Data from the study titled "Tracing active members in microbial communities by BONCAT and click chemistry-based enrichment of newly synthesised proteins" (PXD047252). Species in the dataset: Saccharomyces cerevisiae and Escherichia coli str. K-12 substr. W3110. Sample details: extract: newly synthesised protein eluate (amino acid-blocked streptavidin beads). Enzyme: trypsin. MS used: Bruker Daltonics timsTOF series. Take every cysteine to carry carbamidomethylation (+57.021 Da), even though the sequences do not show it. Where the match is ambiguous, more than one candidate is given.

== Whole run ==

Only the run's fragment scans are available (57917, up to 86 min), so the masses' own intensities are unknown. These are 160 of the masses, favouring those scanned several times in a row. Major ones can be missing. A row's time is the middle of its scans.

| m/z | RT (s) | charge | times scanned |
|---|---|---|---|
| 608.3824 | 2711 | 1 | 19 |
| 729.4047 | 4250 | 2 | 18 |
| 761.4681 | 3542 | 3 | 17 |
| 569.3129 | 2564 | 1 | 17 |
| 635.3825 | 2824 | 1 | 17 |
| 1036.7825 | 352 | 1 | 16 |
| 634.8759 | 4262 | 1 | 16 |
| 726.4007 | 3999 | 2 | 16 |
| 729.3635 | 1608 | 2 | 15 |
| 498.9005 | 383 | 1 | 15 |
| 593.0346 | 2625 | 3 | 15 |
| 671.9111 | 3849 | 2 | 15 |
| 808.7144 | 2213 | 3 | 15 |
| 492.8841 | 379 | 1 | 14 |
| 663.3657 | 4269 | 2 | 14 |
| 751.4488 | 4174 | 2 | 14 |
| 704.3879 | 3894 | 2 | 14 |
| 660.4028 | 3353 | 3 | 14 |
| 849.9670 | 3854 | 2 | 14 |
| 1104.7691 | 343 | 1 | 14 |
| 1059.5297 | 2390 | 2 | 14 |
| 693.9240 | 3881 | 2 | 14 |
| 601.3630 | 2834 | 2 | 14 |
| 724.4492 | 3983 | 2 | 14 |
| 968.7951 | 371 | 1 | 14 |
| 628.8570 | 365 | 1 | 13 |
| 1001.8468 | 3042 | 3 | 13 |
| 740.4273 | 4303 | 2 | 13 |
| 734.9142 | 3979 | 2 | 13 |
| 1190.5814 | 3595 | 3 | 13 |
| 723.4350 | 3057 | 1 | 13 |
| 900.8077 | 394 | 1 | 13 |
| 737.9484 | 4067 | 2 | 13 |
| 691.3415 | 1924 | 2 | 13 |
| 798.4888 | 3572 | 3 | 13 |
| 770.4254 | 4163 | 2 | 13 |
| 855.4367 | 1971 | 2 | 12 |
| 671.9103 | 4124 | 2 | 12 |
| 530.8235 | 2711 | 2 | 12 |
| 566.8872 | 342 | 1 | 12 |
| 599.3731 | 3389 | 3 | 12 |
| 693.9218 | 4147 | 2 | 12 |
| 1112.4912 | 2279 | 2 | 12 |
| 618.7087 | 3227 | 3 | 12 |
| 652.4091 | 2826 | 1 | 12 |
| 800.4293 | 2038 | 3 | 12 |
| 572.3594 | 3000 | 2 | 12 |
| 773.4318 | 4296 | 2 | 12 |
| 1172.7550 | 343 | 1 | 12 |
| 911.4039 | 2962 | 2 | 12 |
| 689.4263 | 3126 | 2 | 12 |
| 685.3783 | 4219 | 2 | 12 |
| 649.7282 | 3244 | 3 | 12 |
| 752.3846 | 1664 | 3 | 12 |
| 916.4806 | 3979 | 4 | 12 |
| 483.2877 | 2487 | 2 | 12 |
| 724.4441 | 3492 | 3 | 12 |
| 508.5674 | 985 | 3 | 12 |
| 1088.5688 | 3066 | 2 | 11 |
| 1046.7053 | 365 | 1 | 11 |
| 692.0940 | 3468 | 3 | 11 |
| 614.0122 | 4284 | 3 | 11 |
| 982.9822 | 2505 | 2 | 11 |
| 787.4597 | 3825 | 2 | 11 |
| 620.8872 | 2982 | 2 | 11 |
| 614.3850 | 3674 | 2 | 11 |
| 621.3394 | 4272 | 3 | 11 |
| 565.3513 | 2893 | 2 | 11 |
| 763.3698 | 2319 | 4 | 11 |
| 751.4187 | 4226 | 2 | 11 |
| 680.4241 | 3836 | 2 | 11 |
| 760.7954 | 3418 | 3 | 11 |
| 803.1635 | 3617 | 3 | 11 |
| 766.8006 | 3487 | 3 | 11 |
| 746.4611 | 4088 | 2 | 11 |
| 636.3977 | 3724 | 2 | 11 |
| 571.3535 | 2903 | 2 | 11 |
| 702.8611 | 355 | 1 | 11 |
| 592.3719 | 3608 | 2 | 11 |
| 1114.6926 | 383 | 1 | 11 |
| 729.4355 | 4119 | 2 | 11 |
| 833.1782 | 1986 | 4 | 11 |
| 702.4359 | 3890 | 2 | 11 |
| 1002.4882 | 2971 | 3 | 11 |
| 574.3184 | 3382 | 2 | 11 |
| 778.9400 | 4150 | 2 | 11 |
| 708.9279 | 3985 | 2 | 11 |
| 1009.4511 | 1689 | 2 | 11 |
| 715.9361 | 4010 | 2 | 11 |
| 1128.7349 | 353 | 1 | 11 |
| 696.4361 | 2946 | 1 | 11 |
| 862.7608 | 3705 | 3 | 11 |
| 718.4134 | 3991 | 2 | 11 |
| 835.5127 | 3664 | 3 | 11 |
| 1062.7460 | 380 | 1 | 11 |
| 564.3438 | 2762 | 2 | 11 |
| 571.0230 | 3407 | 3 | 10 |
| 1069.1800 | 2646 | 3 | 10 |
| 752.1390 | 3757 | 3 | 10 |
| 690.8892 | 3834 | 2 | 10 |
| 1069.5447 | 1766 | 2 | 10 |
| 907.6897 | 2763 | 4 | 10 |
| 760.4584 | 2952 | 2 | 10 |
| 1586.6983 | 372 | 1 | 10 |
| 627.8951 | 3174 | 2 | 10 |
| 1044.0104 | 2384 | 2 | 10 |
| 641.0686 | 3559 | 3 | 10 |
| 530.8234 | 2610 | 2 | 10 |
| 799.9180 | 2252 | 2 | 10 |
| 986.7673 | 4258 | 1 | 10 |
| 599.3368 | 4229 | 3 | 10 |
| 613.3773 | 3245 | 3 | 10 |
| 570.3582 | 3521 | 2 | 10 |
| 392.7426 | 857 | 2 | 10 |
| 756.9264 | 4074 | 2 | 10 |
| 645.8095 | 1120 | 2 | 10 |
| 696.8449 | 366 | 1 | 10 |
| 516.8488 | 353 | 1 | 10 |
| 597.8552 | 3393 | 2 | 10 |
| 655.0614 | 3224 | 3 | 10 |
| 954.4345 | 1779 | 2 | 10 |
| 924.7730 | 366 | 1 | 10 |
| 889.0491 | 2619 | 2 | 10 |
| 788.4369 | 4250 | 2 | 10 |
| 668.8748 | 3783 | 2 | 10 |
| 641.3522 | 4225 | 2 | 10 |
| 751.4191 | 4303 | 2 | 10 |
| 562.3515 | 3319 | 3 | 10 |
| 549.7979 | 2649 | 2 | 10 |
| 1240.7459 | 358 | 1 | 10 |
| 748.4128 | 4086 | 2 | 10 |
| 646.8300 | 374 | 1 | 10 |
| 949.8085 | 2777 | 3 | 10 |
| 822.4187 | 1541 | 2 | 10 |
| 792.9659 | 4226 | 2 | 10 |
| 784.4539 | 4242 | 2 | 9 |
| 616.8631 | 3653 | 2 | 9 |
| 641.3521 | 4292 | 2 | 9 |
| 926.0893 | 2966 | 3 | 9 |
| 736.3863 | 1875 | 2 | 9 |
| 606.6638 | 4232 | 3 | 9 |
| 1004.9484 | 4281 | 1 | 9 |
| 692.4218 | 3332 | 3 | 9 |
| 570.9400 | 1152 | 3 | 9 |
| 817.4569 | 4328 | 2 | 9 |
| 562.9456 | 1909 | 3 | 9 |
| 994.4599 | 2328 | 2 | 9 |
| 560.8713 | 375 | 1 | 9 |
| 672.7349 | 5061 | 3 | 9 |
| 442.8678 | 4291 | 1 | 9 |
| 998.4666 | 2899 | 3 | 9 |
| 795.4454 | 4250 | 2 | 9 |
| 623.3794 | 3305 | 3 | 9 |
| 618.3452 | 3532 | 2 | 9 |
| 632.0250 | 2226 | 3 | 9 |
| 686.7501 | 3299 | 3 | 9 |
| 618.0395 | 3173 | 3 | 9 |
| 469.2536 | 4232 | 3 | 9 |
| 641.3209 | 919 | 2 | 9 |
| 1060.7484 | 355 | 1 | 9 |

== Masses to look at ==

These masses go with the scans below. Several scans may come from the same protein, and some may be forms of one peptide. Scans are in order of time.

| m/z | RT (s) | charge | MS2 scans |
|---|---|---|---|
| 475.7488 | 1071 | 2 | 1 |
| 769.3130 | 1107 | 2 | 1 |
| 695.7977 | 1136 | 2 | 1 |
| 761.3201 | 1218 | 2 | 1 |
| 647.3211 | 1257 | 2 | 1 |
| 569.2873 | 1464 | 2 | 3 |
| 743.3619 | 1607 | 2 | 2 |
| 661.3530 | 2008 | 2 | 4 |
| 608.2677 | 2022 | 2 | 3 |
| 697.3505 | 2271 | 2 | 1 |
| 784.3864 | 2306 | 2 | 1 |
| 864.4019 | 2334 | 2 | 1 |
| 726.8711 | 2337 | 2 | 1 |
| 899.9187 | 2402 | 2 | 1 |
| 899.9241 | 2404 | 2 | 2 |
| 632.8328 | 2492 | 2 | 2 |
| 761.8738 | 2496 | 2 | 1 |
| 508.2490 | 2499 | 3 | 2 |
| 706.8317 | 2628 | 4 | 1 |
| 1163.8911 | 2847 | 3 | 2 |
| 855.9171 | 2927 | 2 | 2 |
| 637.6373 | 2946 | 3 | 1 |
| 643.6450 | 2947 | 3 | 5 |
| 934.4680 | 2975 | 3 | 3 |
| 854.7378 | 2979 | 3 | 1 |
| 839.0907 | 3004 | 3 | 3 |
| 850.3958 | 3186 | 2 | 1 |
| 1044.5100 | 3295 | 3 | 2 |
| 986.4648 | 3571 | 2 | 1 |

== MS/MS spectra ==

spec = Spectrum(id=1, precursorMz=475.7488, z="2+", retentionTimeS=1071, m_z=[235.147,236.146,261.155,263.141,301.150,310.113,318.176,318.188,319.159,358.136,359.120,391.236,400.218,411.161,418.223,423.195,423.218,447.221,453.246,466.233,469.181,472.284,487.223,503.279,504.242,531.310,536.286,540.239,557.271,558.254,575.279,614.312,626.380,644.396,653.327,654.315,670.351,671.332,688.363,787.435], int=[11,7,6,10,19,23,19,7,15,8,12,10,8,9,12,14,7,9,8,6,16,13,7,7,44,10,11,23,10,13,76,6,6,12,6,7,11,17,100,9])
Fragment annotation:
235.147 a2
261.155 y2
263.141 b2
301.150 y3-NH3
318.176 y3
358.136 internal GEGN
447.221 y4
487.223 y5-NH3
504.242 y5
557.271 y6-H2O
558.254 y6-NH3
575.279 y6
670.351 y7-H2O
671.332 y7-NH3
688.363 y7
787.435 y8
Potential peptides:
#1 YVLAGEGNK [0.99]

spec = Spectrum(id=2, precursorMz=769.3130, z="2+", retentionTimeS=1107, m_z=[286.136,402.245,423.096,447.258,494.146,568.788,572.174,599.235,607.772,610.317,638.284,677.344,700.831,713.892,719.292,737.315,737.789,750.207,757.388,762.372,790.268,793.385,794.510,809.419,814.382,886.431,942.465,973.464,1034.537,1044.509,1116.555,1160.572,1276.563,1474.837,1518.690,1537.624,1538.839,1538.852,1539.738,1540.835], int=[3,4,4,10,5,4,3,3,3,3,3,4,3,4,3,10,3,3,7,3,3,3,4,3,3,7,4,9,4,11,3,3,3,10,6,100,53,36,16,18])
Fragment annotation:
423.096 b3
447.258 y4
494.146 b4
610.317 y5
638.284 y11++
737.315 precursor-CH4SO++
757.388 y6
886.431 y7
973.464 y8
1044.509 y9
1537.624 precursor
Potential peptides:
#1 M[Oxidation]DCAASEFYKDGK [0.99]

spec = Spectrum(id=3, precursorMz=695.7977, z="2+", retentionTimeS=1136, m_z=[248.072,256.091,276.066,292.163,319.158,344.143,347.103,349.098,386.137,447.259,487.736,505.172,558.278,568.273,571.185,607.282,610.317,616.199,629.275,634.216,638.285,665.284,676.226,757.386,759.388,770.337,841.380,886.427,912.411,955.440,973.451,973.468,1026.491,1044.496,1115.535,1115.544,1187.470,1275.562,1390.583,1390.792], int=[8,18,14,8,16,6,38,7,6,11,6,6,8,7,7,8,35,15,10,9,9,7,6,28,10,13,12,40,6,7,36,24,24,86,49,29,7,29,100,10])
Compared with scan 2, this peptide measures about 147.03 Da lighter. Recurring here: that scan's y4, y5, y6, y7, y8, y9 and y11++. Shifted by that mass: scan 2's b3 to 276.066 (b2 here).
Fragment annotation:
248.072 a2
276.066 b2
292.163 internal YK
319.158 y3
347.103 b3
447.259 y4
505.172 b5
558.278 y10++
568.273 internal EFYK
610.317 y5
616.199 b6-H2O
629.275 y11-H2O++
634.216 b6
638.285 y11++
757.386 y6
886.427 y7
955.440 y8-H2O
973.468 y8
1026.491 y9-H2O
1044.496 y9
1115.535 y10
1187.470 b10
1275.562 y11
Potential peptides:
#1 DCAASEFYKDGK [0.99]

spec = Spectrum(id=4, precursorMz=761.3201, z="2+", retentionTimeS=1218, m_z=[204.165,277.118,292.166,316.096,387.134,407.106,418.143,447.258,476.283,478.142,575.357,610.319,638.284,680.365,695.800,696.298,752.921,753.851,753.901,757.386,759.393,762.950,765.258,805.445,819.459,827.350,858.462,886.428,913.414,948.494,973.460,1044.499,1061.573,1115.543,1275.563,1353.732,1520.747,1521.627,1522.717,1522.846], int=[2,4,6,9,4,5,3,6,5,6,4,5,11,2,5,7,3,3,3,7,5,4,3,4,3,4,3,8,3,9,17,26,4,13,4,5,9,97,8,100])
Against scan 2, this peptide measures about 15.99 Da lighter. Recurring here: that scan's y4, y5, y6, y7, y8, y9 and y11++. Moved by the same mass: scan 2's b3 to 407.106.
Fragment annotation:
407.106 b3
447.258 y4
478.142 b4
610.319 y5
638.284 y11++
695.800 y12++
696.298 y12++ M+1
757.386 y6
765.258 b7
886.428 y7
973.460 y8
1044.499 y9
1115.543 y10
1275.563 y11
1521.627 precursor
Potential peptides:
#1 MDCAASEFYKDGK [0.99]

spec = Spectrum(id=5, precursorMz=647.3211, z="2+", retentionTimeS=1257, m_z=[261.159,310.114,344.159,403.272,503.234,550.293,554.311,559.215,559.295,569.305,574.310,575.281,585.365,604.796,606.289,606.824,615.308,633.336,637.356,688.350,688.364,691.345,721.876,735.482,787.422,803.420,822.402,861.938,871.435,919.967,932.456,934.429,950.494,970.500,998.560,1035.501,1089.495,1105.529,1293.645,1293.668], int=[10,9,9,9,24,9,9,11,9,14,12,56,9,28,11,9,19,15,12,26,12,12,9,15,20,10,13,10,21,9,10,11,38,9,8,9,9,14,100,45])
Fragment annotation:
261.159 y2
344.159 b3
575.281 y6
606.289 b5
688.364 y7
950.494 y9
1293.645 precursor
Potential peptides:
#1 [Carbamyl]-DGKYVLAGEGNK [0.25]
#2 DGK[Carbamyl]YVLAGEGNK [0.10]
#3 something else [0.65]

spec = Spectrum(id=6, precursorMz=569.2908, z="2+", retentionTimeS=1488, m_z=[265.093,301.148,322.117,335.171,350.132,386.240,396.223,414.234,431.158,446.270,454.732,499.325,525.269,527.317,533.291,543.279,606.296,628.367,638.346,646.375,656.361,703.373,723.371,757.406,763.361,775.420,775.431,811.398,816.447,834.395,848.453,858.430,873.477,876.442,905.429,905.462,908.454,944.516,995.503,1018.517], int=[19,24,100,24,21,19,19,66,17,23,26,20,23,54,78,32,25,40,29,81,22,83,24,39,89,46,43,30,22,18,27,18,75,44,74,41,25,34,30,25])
Fragment annotation:
301.148 internal GKD
350.132 internal GYE
414.234 internal LGKD
533.291 y5
628.367 y6-H2O
646.375 y6
757.406 y7-H2O
775.420 y7
905.429 b9
995.503 y9
1018.517 b10
Potential peptides:
#1 AAGYELGKDIT [0.99]

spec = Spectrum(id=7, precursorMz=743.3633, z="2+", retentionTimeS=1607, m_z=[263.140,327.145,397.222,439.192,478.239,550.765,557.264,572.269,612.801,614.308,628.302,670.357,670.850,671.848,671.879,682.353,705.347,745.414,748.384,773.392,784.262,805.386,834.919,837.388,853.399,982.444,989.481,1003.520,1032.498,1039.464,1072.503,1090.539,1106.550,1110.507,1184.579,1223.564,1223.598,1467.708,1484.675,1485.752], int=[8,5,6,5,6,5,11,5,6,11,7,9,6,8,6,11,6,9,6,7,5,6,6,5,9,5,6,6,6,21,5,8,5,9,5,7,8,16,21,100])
Against scan 1, this peptide measures about 535.23 Da heavier. Recurring here: that scan's b2. Moved by the same mass: that scan's y3 to 853.399 (y8 here), y4 to 982.444 (y9 here), y5 to 1039.464 (y10 here), y6 to 1110.507 (y11 here), y7 to 1223.598 (y12 here).
Fragment annotation:
263.140 b2
682.353 y6
853.399 y8
982.444 y9
1003.520 b10
1039.464 y10
1110.507 y11
1223.598 y12
Potential peptides:
#1 YVLAGEGNKAFTSE [0.99]

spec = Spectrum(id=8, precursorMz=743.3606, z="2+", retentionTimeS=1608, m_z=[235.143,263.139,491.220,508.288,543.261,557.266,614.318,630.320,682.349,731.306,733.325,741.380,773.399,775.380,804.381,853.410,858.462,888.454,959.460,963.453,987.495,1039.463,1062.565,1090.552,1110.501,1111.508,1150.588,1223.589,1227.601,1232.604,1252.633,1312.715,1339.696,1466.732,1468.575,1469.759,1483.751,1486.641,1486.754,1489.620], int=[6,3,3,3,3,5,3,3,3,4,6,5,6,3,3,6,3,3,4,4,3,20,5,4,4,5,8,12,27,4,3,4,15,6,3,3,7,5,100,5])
The same precursor as scan 7 and at about the same time. Recurring here: scan 7's b2, y6, y8, y10, y11 and y12.
Fragment annotation:
235.143 a2
263.139 b2
682.349 y6
804.381 b8
853.410 y8
1039.463 y10
1110.501 y11
1111.508 y11 M+1
1150.588 b11
1223.589 y12
Potential peptides:
#1 YVLAGEGNKAFTSE [0.90]

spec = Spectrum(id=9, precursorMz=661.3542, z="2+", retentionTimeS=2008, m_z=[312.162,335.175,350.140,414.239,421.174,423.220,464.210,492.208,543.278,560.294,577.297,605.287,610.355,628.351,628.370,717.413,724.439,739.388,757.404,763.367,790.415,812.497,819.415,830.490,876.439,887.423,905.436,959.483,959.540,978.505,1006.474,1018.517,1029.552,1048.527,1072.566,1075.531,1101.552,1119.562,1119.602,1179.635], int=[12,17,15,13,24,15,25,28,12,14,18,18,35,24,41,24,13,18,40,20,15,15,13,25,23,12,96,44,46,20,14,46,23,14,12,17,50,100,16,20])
Relative to scan 6, the neutral mass is about 184.13 Da heavier. Shared peaks include scan 6's b9 and b10. Moved by the same mass: scan 6's y5 to 717.413 (y7 here), y6 to 830.490 (y8 here), y7 to 959.540 (y9 here), y9 to 1179.635 (y11 here).
Fragment annotation:
421.174 internal AGYE
464.210 a5
492.208 b5
560.294 b11++
577.297 a6
605.287 b6
717.413 y7
790.415 b8
812.497 y8-H2O
830.490 y8
887.423 b9-H2O
905.436 b9
959.540 y9
1018.517 b10
1101.552 b11-H2O
1119.562 b11
1179.635 y11
Potential peptides:
#1 AAGYELGKDITLA [0.99]

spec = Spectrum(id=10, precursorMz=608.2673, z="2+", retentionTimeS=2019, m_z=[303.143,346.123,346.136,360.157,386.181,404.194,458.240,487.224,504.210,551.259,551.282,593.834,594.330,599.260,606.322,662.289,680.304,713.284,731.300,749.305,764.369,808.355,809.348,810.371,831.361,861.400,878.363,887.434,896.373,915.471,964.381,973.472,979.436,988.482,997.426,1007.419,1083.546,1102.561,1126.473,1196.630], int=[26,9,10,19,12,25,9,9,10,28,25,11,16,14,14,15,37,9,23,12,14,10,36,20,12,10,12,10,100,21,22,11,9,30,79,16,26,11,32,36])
Fragment annotation:
303.143 y2
346.123 internal SEE
386.181 y3-H2O
404.194 y3
551.259 y4
599.260 precursor-H2O++
662.289 y5-H2O
680.304 y5
809.348 y6
878.363 y7-H2O
896.373 y7
997.426 y8
1126.473 y9-H2O
Potential peptides:
#1 AFTSEEFTHF [0.99]

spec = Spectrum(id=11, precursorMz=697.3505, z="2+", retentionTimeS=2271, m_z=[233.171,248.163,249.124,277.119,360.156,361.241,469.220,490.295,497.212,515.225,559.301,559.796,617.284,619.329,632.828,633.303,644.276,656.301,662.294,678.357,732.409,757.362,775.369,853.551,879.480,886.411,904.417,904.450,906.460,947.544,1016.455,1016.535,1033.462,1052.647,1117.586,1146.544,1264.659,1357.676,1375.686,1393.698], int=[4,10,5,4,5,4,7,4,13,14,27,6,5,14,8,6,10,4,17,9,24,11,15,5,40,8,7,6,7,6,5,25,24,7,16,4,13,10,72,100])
Fragment annotation:
248.163 y2
249.124 a2
277.119 b2
360.156 b3-H2O
361.241 y3
490.295 y4
497.212 b4-H2O
515.225 b4
559.301 y9++
619.329 y5
632.828 y10++
644.276 b5-H2O
662.294 b5
732.409 y6
757.362 b6-H2O
775.369 b6
879.480 y7
886.411 b7-H2O
904.417 b7
1016.535 y8
1033.462 b8
1117.586 y9
1146.544 b9
1264.659 y10
1393.698 precursor
Potential peptides:
#1 EFTHFLEELTK [0.99]

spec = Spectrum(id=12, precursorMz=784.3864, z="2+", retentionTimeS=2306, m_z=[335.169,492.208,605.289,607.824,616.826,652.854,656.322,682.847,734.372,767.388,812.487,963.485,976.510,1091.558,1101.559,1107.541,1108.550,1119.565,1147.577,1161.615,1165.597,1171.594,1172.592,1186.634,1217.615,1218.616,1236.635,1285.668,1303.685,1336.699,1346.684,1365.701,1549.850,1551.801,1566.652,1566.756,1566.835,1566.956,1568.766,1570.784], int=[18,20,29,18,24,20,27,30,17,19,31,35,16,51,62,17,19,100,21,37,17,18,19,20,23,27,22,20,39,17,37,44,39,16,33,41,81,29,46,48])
Compared with scan 9, the neutral mass is about 246.06 Da heavier. Recurring here: that scan's b5, b6 and b11. Shifted by that mass: scan 9's y7 to 963.485 (y9 here).
Fragment annotation:
492.208 b5
605.289 b6
607.824 b12-H2O++
616.826 b12++
963.485 y9
1101.559 b11-H2O
1119.565 b11
1285.668 b13-H2O
1303.685 b13
Potential peptides:
#1 AAGYELGKDITLAMD [0.80]
#2 something else [0.20]

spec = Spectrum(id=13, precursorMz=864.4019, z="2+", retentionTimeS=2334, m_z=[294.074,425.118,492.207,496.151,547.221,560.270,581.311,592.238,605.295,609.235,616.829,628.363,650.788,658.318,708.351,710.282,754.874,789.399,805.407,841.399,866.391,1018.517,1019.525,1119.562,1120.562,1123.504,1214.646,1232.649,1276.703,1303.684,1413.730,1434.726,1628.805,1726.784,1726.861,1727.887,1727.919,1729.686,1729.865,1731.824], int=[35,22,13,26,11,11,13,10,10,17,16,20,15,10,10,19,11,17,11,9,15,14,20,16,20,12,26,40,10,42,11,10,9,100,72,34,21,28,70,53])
Relative to scan 9, the neutral mass is about 406.10 Da heavier. Shared peaks include that scan's b5, b6, b10 and b11. Moved by the same mass: that scan's y7 to 1123.504 (y10 here).
Fragment annotation:
294.074 y2
425.118 y3
492.207 b5
496.151 y4
605.295 b6
609.235 y5
616.829 b12++
710.282 y6
1018.517 b10
1119.562 b11
1120.562 b11 M+1
1123.504 y10
1214.646 b12-H2O
1232.649 b12
1303.684 b13
1434.726 b14
Potential peptides:
#1 AAGYELGKDITLAMDC [0.90]

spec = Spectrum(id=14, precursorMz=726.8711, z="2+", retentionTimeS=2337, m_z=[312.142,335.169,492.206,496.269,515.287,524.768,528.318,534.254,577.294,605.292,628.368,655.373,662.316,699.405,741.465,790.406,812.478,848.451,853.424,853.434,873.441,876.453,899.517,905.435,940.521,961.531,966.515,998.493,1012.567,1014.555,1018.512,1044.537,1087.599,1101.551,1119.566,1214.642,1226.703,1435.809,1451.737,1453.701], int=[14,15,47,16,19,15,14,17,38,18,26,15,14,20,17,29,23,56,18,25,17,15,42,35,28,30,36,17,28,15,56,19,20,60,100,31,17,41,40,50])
Compared with scan 9, the neutral mass is about 131.03 Da heavier. The peaks in common include scan 9's b5, b6, b8, b9, b10 and b11. Moved by the same mass: that scan's y7 to 848.451 (y8 here), y8 to 961.531 (y9 here).
Fragment annotation:
492.206 b5
577.294 a6
605.292 b6
662.316 b7
790.406 b8
848.451 y8
905.435 b9
961.531 y9
1018.512 b10
1101.551 b11-H2O
1119.566 b11
1214.642 b12-H2O
Potential peptides:
#1 AAGYELGKDITLAM [0.99]

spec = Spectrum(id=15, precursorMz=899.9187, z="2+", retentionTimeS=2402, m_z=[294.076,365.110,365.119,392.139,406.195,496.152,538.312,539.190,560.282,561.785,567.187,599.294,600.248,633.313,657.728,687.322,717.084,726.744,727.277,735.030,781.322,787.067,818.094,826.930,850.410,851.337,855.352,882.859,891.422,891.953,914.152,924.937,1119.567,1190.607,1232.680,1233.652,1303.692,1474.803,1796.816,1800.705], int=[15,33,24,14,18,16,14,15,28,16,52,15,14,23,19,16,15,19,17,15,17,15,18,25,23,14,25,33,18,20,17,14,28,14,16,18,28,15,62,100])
Compared with scan 13, this peptide measures about 71.03 Da heavier. Recurring here: that scan's b11 and b13. Shifted by that mass: scan 13's y2 to 365.110 (y3 here), y3 to 496.152 (y4 here), y4 to 567.187 (y5 here), y6 to 781.322 (y7 here).
Fragment annotation:
365.110 y3
406.195 internal YEL
496.152 y4
560.282 b11++
567.187 y5
781.322 y7
891.422 precursor-NH3++
1119.567 b11
1303.692 b13
Potential peptides:
#1 AAGYELGKDITLAMDCA [0.65]
#2 something else [0.35]

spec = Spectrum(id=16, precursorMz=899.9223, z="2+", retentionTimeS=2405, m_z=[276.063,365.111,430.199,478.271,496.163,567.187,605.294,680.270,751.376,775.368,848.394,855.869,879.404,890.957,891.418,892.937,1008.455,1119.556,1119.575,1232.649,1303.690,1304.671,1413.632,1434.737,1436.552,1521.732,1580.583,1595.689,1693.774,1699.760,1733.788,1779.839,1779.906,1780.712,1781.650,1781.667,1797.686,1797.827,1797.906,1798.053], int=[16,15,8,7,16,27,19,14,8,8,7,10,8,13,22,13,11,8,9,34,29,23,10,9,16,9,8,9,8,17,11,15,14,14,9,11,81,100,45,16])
Relative to scan 13, this peptide measures about 71.04 Da heavier. Shared peaks include that scan's b6, b11, b12, b13 and b14. Moved by the same mass: scan 13's y2 to 365.111 (y3 here), y3 to 496.163 (y4 here), y4 to 567.187 (y5 here), y5 to 680.270 (y6 here).
Fragment annotation:
365.111 y3
496.163 y4
567.187 y5
605.294 b6
680.270 y6
775.368 b15++
891.418 precursor-NH3++
1119.575 b11
1232.649 b12
1303.690 b13
1434.737 b14
Potential peptides:
#1 AAGYELGKDITLAMDCA [0.80]
#2 something else [0.20]

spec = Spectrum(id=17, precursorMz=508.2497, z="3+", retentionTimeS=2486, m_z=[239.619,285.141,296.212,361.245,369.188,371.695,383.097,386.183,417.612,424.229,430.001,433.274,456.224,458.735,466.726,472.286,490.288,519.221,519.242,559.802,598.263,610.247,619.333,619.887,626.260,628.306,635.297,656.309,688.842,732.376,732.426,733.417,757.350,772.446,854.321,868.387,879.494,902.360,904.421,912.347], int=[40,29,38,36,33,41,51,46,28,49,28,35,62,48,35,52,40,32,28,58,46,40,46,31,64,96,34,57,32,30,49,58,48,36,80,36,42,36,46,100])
Relative to scan 11, the neutral mass is about 129.04 Da heavier. Recurring here: that scan's y3, y4, y5, y6 and y7. Moved by the same mass: that scan's b6 to 904.421 (b7 here).
Fragment annotation:
361.245 y3
490.288 y4
619.333 y5
626.260 b5-H2O
688.842 y11-NH3++
732.426 y6
879.494 y7
904.421 b7
Potential peptides:
#1 EEFTHFLEELTK [0.90]

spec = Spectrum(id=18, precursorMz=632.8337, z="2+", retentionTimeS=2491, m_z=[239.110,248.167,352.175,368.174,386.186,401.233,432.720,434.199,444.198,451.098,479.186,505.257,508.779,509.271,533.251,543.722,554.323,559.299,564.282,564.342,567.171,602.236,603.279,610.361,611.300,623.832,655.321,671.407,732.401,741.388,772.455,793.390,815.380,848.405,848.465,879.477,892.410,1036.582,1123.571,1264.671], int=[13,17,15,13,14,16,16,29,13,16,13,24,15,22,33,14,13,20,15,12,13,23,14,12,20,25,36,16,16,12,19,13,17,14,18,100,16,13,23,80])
Relative to scan 11, the neutral mass is about 129.03 Da lighter. Shared peaks include scan 11's y6, y7 and y9++. Shifted by that mass: that scan's b4 to 386.186 (b3 here), b5 to 533.251 (b4 here).
Fragment annotation:
368.174 b3-H2O
386.186 b3
505.257 a4
508.779 y8++
533.251 b4
559.299 y9++
623.832 precursor-H2O++
732.401 y6
879.477 y7
Potential peptides:
#1 FTHFLEELTK [0.60]
#2 something else [0.40]

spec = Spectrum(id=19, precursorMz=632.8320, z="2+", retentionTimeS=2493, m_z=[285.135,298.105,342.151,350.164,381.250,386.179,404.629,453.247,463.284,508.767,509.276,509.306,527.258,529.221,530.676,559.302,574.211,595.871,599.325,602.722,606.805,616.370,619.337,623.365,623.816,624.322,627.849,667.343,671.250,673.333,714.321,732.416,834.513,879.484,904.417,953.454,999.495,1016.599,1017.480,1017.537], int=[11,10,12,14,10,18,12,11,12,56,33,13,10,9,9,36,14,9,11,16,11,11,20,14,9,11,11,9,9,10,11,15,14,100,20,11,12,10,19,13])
Relative to scan 11, this peptide measures about 129.04 Da lighter. The peaks in common include that scan's y5, y6, y7 and y9++. Shifted by that mass: that scan's b4 to 386.179 (b3 here), b8 to 904.417 (b7 here).
Fragment annotation:
285.135 internal HF
386.179 b3
508.767 y8++
527.258 internal HFLE
559.302 y9++
619.337 y5
623.816 precursor-H2O++
624.322 precursor-NH3++
732.416 y6
879.484 y7
904.417 b7
999.495 b8-H2O
Potential peptides:
#1 FTHFLEELTK [0.99]

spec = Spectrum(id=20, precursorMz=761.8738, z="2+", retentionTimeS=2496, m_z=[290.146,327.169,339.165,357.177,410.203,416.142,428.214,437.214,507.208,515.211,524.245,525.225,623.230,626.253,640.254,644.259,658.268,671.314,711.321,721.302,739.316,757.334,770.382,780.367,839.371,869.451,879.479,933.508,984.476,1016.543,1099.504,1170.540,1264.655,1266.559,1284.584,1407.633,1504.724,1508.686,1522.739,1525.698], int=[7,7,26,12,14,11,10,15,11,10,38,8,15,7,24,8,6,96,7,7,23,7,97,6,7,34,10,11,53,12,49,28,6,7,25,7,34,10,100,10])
Against scan 11, the neutral mass is about 129.05 Da heavier. Recurring here: scan 11's y7, y8 and y10.
Fragment annotation:
507.208 b4
626.253 b5-H2O
879.479 y7
1016.543 y8
1264.655 y10
1522.739 precursor
Potential peptides:
#1 EEFTHFLEELTK [0.70]
#2 something else [0.30]

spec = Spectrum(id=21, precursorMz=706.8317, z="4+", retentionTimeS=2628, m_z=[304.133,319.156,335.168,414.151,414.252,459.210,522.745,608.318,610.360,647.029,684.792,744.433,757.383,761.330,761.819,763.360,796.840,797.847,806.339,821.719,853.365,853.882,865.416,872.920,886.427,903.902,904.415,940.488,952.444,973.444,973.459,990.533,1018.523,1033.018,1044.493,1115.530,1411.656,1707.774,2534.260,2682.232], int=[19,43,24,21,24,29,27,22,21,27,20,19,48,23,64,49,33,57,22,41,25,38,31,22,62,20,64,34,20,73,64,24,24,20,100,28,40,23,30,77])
Relative to scan 4, the neutral mass is about 1302.67 Da heavier. The peaks in common include that scan's y6, y7, y8, y9 and y10.
Fragment annotation:
319.156 y3
522.745 y9++
608.318 b12-NH3++
757.383 y6
761.330 y13++
796.840 y14++
853.365 y15++
886.427 y7
903.902 y16++
973.459 y8
1018.523 b10
1044.493 y9
1115.530 y10
2682.232 y24
Potential peptides:
#1 AAGYELGKDITLAMDCAASEFYKDGK [0.90]

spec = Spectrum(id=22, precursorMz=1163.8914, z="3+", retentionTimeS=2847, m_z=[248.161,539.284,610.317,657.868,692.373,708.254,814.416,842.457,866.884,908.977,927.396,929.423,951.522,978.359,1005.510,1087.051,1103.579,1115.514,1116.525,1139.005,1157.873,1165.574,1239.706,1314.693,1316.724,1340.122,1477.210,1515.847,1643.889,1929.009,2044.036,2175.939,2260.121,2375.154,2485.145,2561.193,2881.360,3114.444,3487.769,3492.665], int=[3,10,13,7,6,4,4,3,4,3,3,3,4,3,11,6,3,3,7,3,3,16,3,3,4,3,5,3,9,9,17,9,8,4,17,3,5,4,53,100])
Fragment annotation:
248.161 y2
539.284 y4
610.317 y5
657.868 b11++
692.373 b12-H2O++
814.416 y7
842.457 b7
929.423 y8
1005.510 b8
1087.051 b19++
1115.514 y9
1157.873 precursor-H2O+++
1643.889 b14
1929.009 b17
2044.036 b18
2175.939 y19
2260.121 b20
2375.154 b21
2485.145 y22
2561.193 b22
3114.444 b27
Potential peptides:
#1 LEELTKQYPIVSIEDGLDESDWDGFAYQTK [0.99]

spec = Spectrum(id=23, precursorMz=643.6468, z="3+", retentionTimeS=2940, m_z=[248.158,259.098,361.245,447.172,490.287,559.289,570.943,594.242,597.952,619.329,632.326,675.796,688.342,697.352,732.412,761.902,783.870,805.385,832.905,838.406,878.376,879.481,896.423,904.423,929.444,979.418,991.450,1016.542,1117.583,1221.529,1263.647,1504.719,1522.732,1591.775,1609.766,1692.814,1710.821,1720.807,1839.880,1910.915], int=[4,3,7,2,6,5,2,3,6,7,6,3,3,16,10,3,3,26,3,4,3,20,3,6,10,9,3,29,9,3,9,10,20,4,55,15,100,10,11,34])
Relative to scan 17, this peptide measures about 406.19 Da heavier. Recurring here: that scan's y3, y4, y5, y6 and y7.
Fragment annotation:
248.158 y2
361.245 y3
447.172 internal TSEE
490.287 y4
559.289 y9++
570.943 y14+++
619.329 y5
688.342 y11-H2O++
697.352 y11++
732.412 y6
805.385 y13++
879.481 y7
929.444 y15++
1016.542 y8
1117.583 y9
1504.719 y12-H2O
1522.732 y12
1591.775 y13-H2O
1609.766 y13
1692.814 y14-H2O
1710.821 y14
1839.880 y15-H2O
Potential peptides:
#1 AFTSEEFTHFLEELTK [0.99]

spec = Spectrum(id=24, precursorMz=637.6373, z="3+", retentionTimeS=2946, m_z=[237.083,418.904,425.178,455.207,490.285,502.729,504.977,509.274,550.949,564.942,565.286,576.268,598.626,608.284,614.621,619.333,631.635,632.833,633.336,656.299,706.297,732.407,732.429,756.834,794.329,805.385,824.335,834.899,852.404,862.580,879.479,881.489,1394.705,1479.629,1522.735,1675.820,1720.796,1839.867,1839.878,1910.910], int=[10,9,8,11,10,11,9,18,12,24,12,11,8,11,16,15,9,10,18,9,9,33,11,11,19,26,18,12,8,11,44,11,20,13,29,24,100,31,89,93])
Compared with scan 23, the neutral mass is about 18.03 Da lighter. The peaks in common include scan 23's y4, y5, y6, y7, y12 and y13++. Shifted by that mass, divided by the ion's charge: that scan's y14+++ to 564.942.
Fragment annotation:
490.285 y4
564.942 y14+++
619.333 y5
631.635 precursor-H2O+++
632.833 y10++
732.407 y6
794.329 b7
805.385 y13++
879.479 y7
1522.735 y12
1839.878 y15
1910.910 precursor
Potential peptides:
#1 AFT[Dehydrated]SEEFTHFLEELTK [0.85]
#2 something else [0.15]

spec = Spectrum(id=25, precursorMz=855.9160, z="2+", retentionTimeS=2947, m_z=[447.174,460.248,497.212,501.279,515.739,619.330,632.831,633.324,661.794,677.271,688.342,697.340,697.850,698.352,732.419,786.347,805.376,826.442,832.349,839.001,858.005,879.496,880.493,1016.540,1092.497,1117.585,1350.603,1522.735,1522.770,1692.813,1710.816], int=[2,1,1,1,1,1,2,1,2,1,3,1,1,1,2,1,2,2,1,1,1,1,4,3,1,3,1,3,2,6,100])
Against scan 17, this peptide measures about 188.09 Da heavier. The peaks in common include that scan's y5, y6 and y7. Moved by the same mass: that scan's b7 to 1092.497 (b9 here).
Fragment annotation:
447.174 b4
619.330 y5
632.831 y10++
677.271 b6-H2O
688.342 y11-H2O++
697.340 y11++
732.419 y6
805.376 y13++
832.349 b7
879.496 y7
1016.540 y8
1092.497 b9
1117.585 y9
1350.603 b11
1522.735 y12
1710.816 precursor
Potential peptides:
#1 TSEEFTHFLEELTK [0.99]

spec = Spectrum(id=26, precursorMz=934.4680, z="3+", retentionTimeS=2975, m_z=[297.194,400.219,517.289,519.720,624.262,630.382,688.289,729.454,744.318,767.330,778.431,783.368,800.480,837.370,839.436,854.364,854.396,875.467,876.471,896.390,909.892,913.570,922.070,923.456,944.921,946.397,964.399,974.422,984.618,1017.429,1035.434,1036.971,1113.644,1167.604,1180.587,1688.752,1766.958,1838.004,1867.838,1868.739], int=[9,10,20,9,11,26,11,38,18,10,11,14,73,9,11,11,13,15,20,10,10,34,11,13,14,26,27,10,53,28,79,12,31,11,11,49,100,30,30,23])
Fragment annotation:
517.289 y5
630.382 y6
729.454 y7
744.318 b8
778.431 y16++
800.480 y8
875.467 y18-NH3++
913.570 y9
946.397 b10-H2O
964.399 b10
984.618 y10
1017.429 b11-H2O
1035.434 b11
1113.644 y11
1688.752 b18
1766.958 y18
1838.004 y19
Potential peptides:
#1 NTAVGDEGGYAPNLGSNAEALAVIAEAVK [0.90]

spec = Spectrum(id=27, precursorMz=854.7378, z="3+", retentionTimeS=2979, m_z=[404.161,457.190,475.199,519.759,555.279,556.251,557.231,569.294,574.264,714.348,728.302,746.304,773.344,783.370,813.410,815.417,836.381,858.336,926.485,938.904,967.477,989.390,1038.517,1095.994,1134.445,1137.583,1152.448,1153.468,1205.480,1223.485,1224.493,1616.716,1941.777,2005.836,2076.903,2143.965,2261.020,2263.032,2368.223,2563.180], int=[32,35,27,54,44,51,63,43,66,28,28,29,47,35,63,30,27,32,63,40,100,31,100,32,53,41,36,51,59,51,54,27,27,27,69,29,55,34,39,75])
Fragment annotation:
404.161 b4
457.190 b5-H2O
475.199 b5
556.251 b6-H2O
557.231 b6-NH3
574.264 b6
728.302 b8-H2O
746.304 b8
858.336 b9-NH3
989.390 b11
1134.445 b12-H2O
1152.448 b12
1205.480 b13-H2O
1223.485 b13
1224.493 b13 M+1
2005.836 b21
2076.903 b22
2261.020 b24
Potential peptides:
#1 GMNTAVGDEGGYAPNLGSNAEALAVIA [0.90]

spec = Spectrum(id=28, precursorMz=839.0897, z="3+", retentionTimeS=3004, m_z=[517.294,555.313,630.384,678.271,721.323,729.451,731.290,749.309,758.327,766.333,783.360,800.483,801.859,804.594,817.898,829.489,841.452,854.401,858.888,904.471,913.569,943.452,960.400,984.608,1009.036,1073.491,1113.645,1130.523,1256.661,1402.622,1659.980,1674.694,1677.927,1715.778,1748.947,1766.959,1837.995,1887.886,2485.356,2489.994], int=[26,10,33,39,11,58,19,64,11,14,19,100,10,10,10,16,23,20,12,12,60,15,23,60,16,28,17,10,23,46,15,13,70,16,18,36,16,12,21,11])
Compared with scan 26, the neutral mass is about 286.13 Da lighter. Recurring here: scan 26's y6, y7, y8, y9, y10, y11, y18 and y19. Shifted by that mass: that scan's b10 to 678.271 (b7 here), b11 to 749.309 (b8 here), b18 to 1402.622 (b15 here).
Fragment annotation:
517.294 y5
630.384 y6
678.271 b7
729.451 y7
731.290 b8-H2O
749.309 b8
800.483 y8
913.569 y9
960.400 b10
984.608 y10
1073.491 b11
1113.645 y11
1130.523 b12
1402.622 b15
1715.778 b18
1748.947 y18-H2O
1766.959 y18
1837.995 y19
Potential peptides:
#1 VGDEGGYAPNLGSNAEALAVIAEAVK [0.90]

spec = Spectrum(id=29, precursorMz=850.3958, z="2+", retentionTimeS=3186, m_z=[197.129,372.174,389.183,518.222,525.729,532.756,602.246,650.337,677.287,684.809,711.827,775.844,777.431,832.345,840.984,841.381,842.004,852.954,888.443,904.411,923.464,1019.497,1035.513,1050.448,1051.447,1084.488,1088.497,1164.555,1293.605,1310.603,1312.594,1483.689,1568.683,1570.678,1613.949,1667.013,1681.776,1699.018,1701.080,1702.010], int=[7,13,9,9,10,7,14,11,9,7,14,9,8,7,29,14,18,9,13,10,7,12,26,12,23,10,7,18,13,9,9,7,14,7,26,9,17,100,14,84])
Against scan 23, the neutral mass is about 229.14 Da lighter. Moved by the same mass: that scan's y7 to 650.337 (y5 here), y9 to 888.443 (y7 here), y12 to 1293.605 (y10 here).
Fragment annotation:
372.174 y3-H2O
389.183 b4-H2O
518.222 b5-H2O
525.729 b9++
650.337 y5
775.844 b13-H2O++
841.381 precursor-H2O++
888.443 y7
1035.513 y8
1050.448 b9
1164.555 y9
1293.605 y10
1310.603 b11
1568.683 b13
Potential peptides:
#1 AFTSEEFTHFLEEL [0.99]

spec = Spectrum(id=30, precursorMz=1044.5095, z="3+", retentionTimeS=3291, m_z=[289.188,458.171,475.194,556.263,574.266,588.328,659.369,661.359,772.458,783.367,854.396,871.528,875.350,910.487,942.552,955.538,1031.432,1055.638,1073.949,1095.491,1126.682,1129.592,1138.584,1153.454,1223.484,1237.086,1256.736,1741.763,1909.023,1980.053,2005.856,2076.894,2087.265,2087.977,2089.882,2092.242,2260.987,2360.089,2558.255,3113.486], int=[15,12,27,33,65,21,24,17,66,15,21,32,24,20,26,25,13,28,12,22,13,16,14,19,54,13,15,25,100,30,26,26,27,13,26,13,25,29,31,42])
Compared with scan 27, the neutral mass is about 569.32 Da heavier. The peaks in common include that scan's b5, b6, b13, b21, b22 and b24.
Fragment annotation:
289.188 y3
458.171 b5-NH3
475.194 b5
556.263 b6-H2O
574.266 b6
588.328 y6
659.369 y7
772.458 y8
871.528 y9
875.350 b9
942.552 y10
1055.638 y11
1126.682 y12
1223.484 b13
1909.023 y20
1980.053 y21
2005.856 b21
2076.894 b22
2260.987 b24
2360.089 b25
2558.255 y27
Potential peptides:
#1 GMNTAVGDEGGYAPNLGSNAEALAVIAEAVKAA [0.90]

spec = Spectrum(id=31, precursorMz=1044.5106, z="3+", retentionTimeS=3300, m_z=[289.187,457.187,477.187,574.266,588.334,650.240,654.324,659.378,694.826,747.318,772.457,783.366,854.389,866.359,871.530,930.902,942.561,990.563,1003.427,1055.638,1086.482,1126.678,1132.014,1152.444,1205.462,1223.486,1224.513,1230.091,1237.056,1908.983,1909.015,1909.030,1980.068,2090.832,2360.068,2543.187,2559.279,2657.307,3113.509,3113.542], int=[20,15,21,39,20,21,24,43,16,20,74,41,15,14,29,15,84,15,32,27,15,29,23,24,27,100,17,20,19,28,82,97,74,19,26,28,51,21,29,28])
Same precursor as scan 30 and at about the same time. Shared peaks include scan 30's y7, y8, y9, y10, y11, y12, y20 and y21.
Fragment annotation:
289.187 y3
457.187 b5-H2O
574.266 b6
588.334 y6
659.378 y7
772.457 y8
871.530 y9
942.561 y10
1055.638 y11
1126.678 y12
1152.444 b12
1223.486 b13
1909.030 y20
1980.068 y21
2360.068 b25
2657.307 y28
Potential peptides:
#1 GMNTAVGDEGGYAPNLGSNAEALAVIAEAVKAA [0.90]

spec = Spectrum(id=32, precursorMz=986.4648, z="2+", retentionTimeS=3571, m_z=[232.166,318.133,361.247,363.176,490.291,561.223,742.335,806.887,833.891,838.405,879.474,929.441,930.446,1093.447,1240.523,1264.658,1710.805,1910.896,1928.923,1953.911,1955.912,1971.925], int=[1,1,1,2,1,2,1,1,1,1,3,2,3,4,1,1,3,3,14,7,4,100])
Fragment annotation:
361.247 y3
490.291 y4
561.223 b5-H2O
879.474 y7
929.441 y15++
1093.447 b9
1240.523 b10
1264.658 y10
1710.805 y14
1971.925 precursor
Potential peptides:
#1 [Carbamyl]-AFTSEEFTHFLEELTK [0.40]
#2 something else [0.60]

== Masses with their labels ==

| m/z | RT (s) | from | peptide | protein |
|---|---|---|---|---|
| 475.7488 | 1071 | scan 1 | YVLAGEGNK | eno |
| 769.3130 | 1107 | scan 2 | M[Oxidation]DCAASEFYKDGK | eno |
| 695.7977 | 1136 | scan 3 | DCAASEFYKDGK | eno |
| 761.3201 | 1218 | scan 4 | MDCAASEFYKDGK | eno |
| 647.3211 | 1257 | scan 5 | [Carbamyl]-DGKYVLAGEGNK (only a guess) | eno, if the peptide is right |
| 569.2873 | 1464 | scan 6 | AAGYELGKDIT | eno |
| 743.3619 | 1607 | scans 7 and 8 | YVLAGEGNKAFTSE | eno |
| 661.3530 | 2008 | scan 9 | AAGYELGKDITLA | eno |
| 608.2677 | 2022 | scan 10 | AFTSEEFTHF | eno |
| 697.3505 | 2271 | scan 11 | EFTHFLEELTK | eno |
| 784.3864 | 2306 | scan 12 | AAGYELGKDITLAMD (uncertain) | eno, if the peptide is right |
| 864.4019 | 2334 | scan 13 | AAGYELGKDITLAMDC | eno |
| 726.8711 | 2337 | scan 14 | AAGYELGKDITLAM | eno |
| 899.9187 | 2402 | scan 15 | AAGYELGKDITLAMDCA (uncertain) | eno, if the peptide is right |
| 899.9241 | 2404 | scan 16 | AAGYELGKDITLAMDCA (uncertain) | eno, if the peptide is right |
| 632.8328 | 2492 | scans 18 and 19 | FTHFLEELTK | eno |
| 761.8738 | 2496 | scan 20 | EEFTHFLEELTK (uncertain) | eno, if the peptide is right |
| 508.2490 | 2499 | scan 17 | EEFTHFLEELTK | eno |
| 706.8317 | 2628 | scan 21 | AAGYELGKDITLAMDCAASEFYKDGK | eno |
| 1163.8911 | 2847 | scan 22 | LEELTKQYPIVSIEDGLDESDWDGFAYQTK | eno |
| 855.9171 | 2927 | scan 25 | TSEEFTHFLEELTK | eno |
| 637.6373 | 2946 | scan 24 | AFT[Dehydrated]SEEFTHFLEELTK | eno |
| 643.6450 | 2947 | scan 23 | AFTSEEFTHFLEELTK | eno |
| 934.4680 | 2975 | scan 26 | NTAVGDEGGYAPNLGSNAEALAVIAEAVK | eno |
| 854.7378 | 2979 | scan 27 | GMNTAVGDEGGYAPNLGSNAEALAVIA | eno |
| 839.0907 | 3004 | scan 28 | VGDEGGYAPNLGSNAEALAVIAEAVK | eno |
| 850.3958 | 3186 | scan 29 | AFTSEEFTHFLEEL | eno |
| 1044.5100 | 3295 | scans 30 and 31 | GMNTAVGDEGGYAPNLGSNAEALAVIAEAVKAA | eno |
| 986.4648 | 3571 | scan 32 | [Carbamyl]-AFTSEEFTHFLEELTK (only a guess) | eno, if the peptide is right |

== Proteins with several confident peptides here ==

- Scans 1, 2, 3, 4, 6, 7, 8, 9, 10, 11, 13, 14, 17, 19, 21, 22, 23, 24, 25, 26, 27, 28, 29, 30 and 31: 21 peptides of Enolase (eno, P0A6Q1). These scans cover residues 201-306 of its 432 residues. Scans 5, 12, 15, 16, 18, 20 and 32 may belong here too.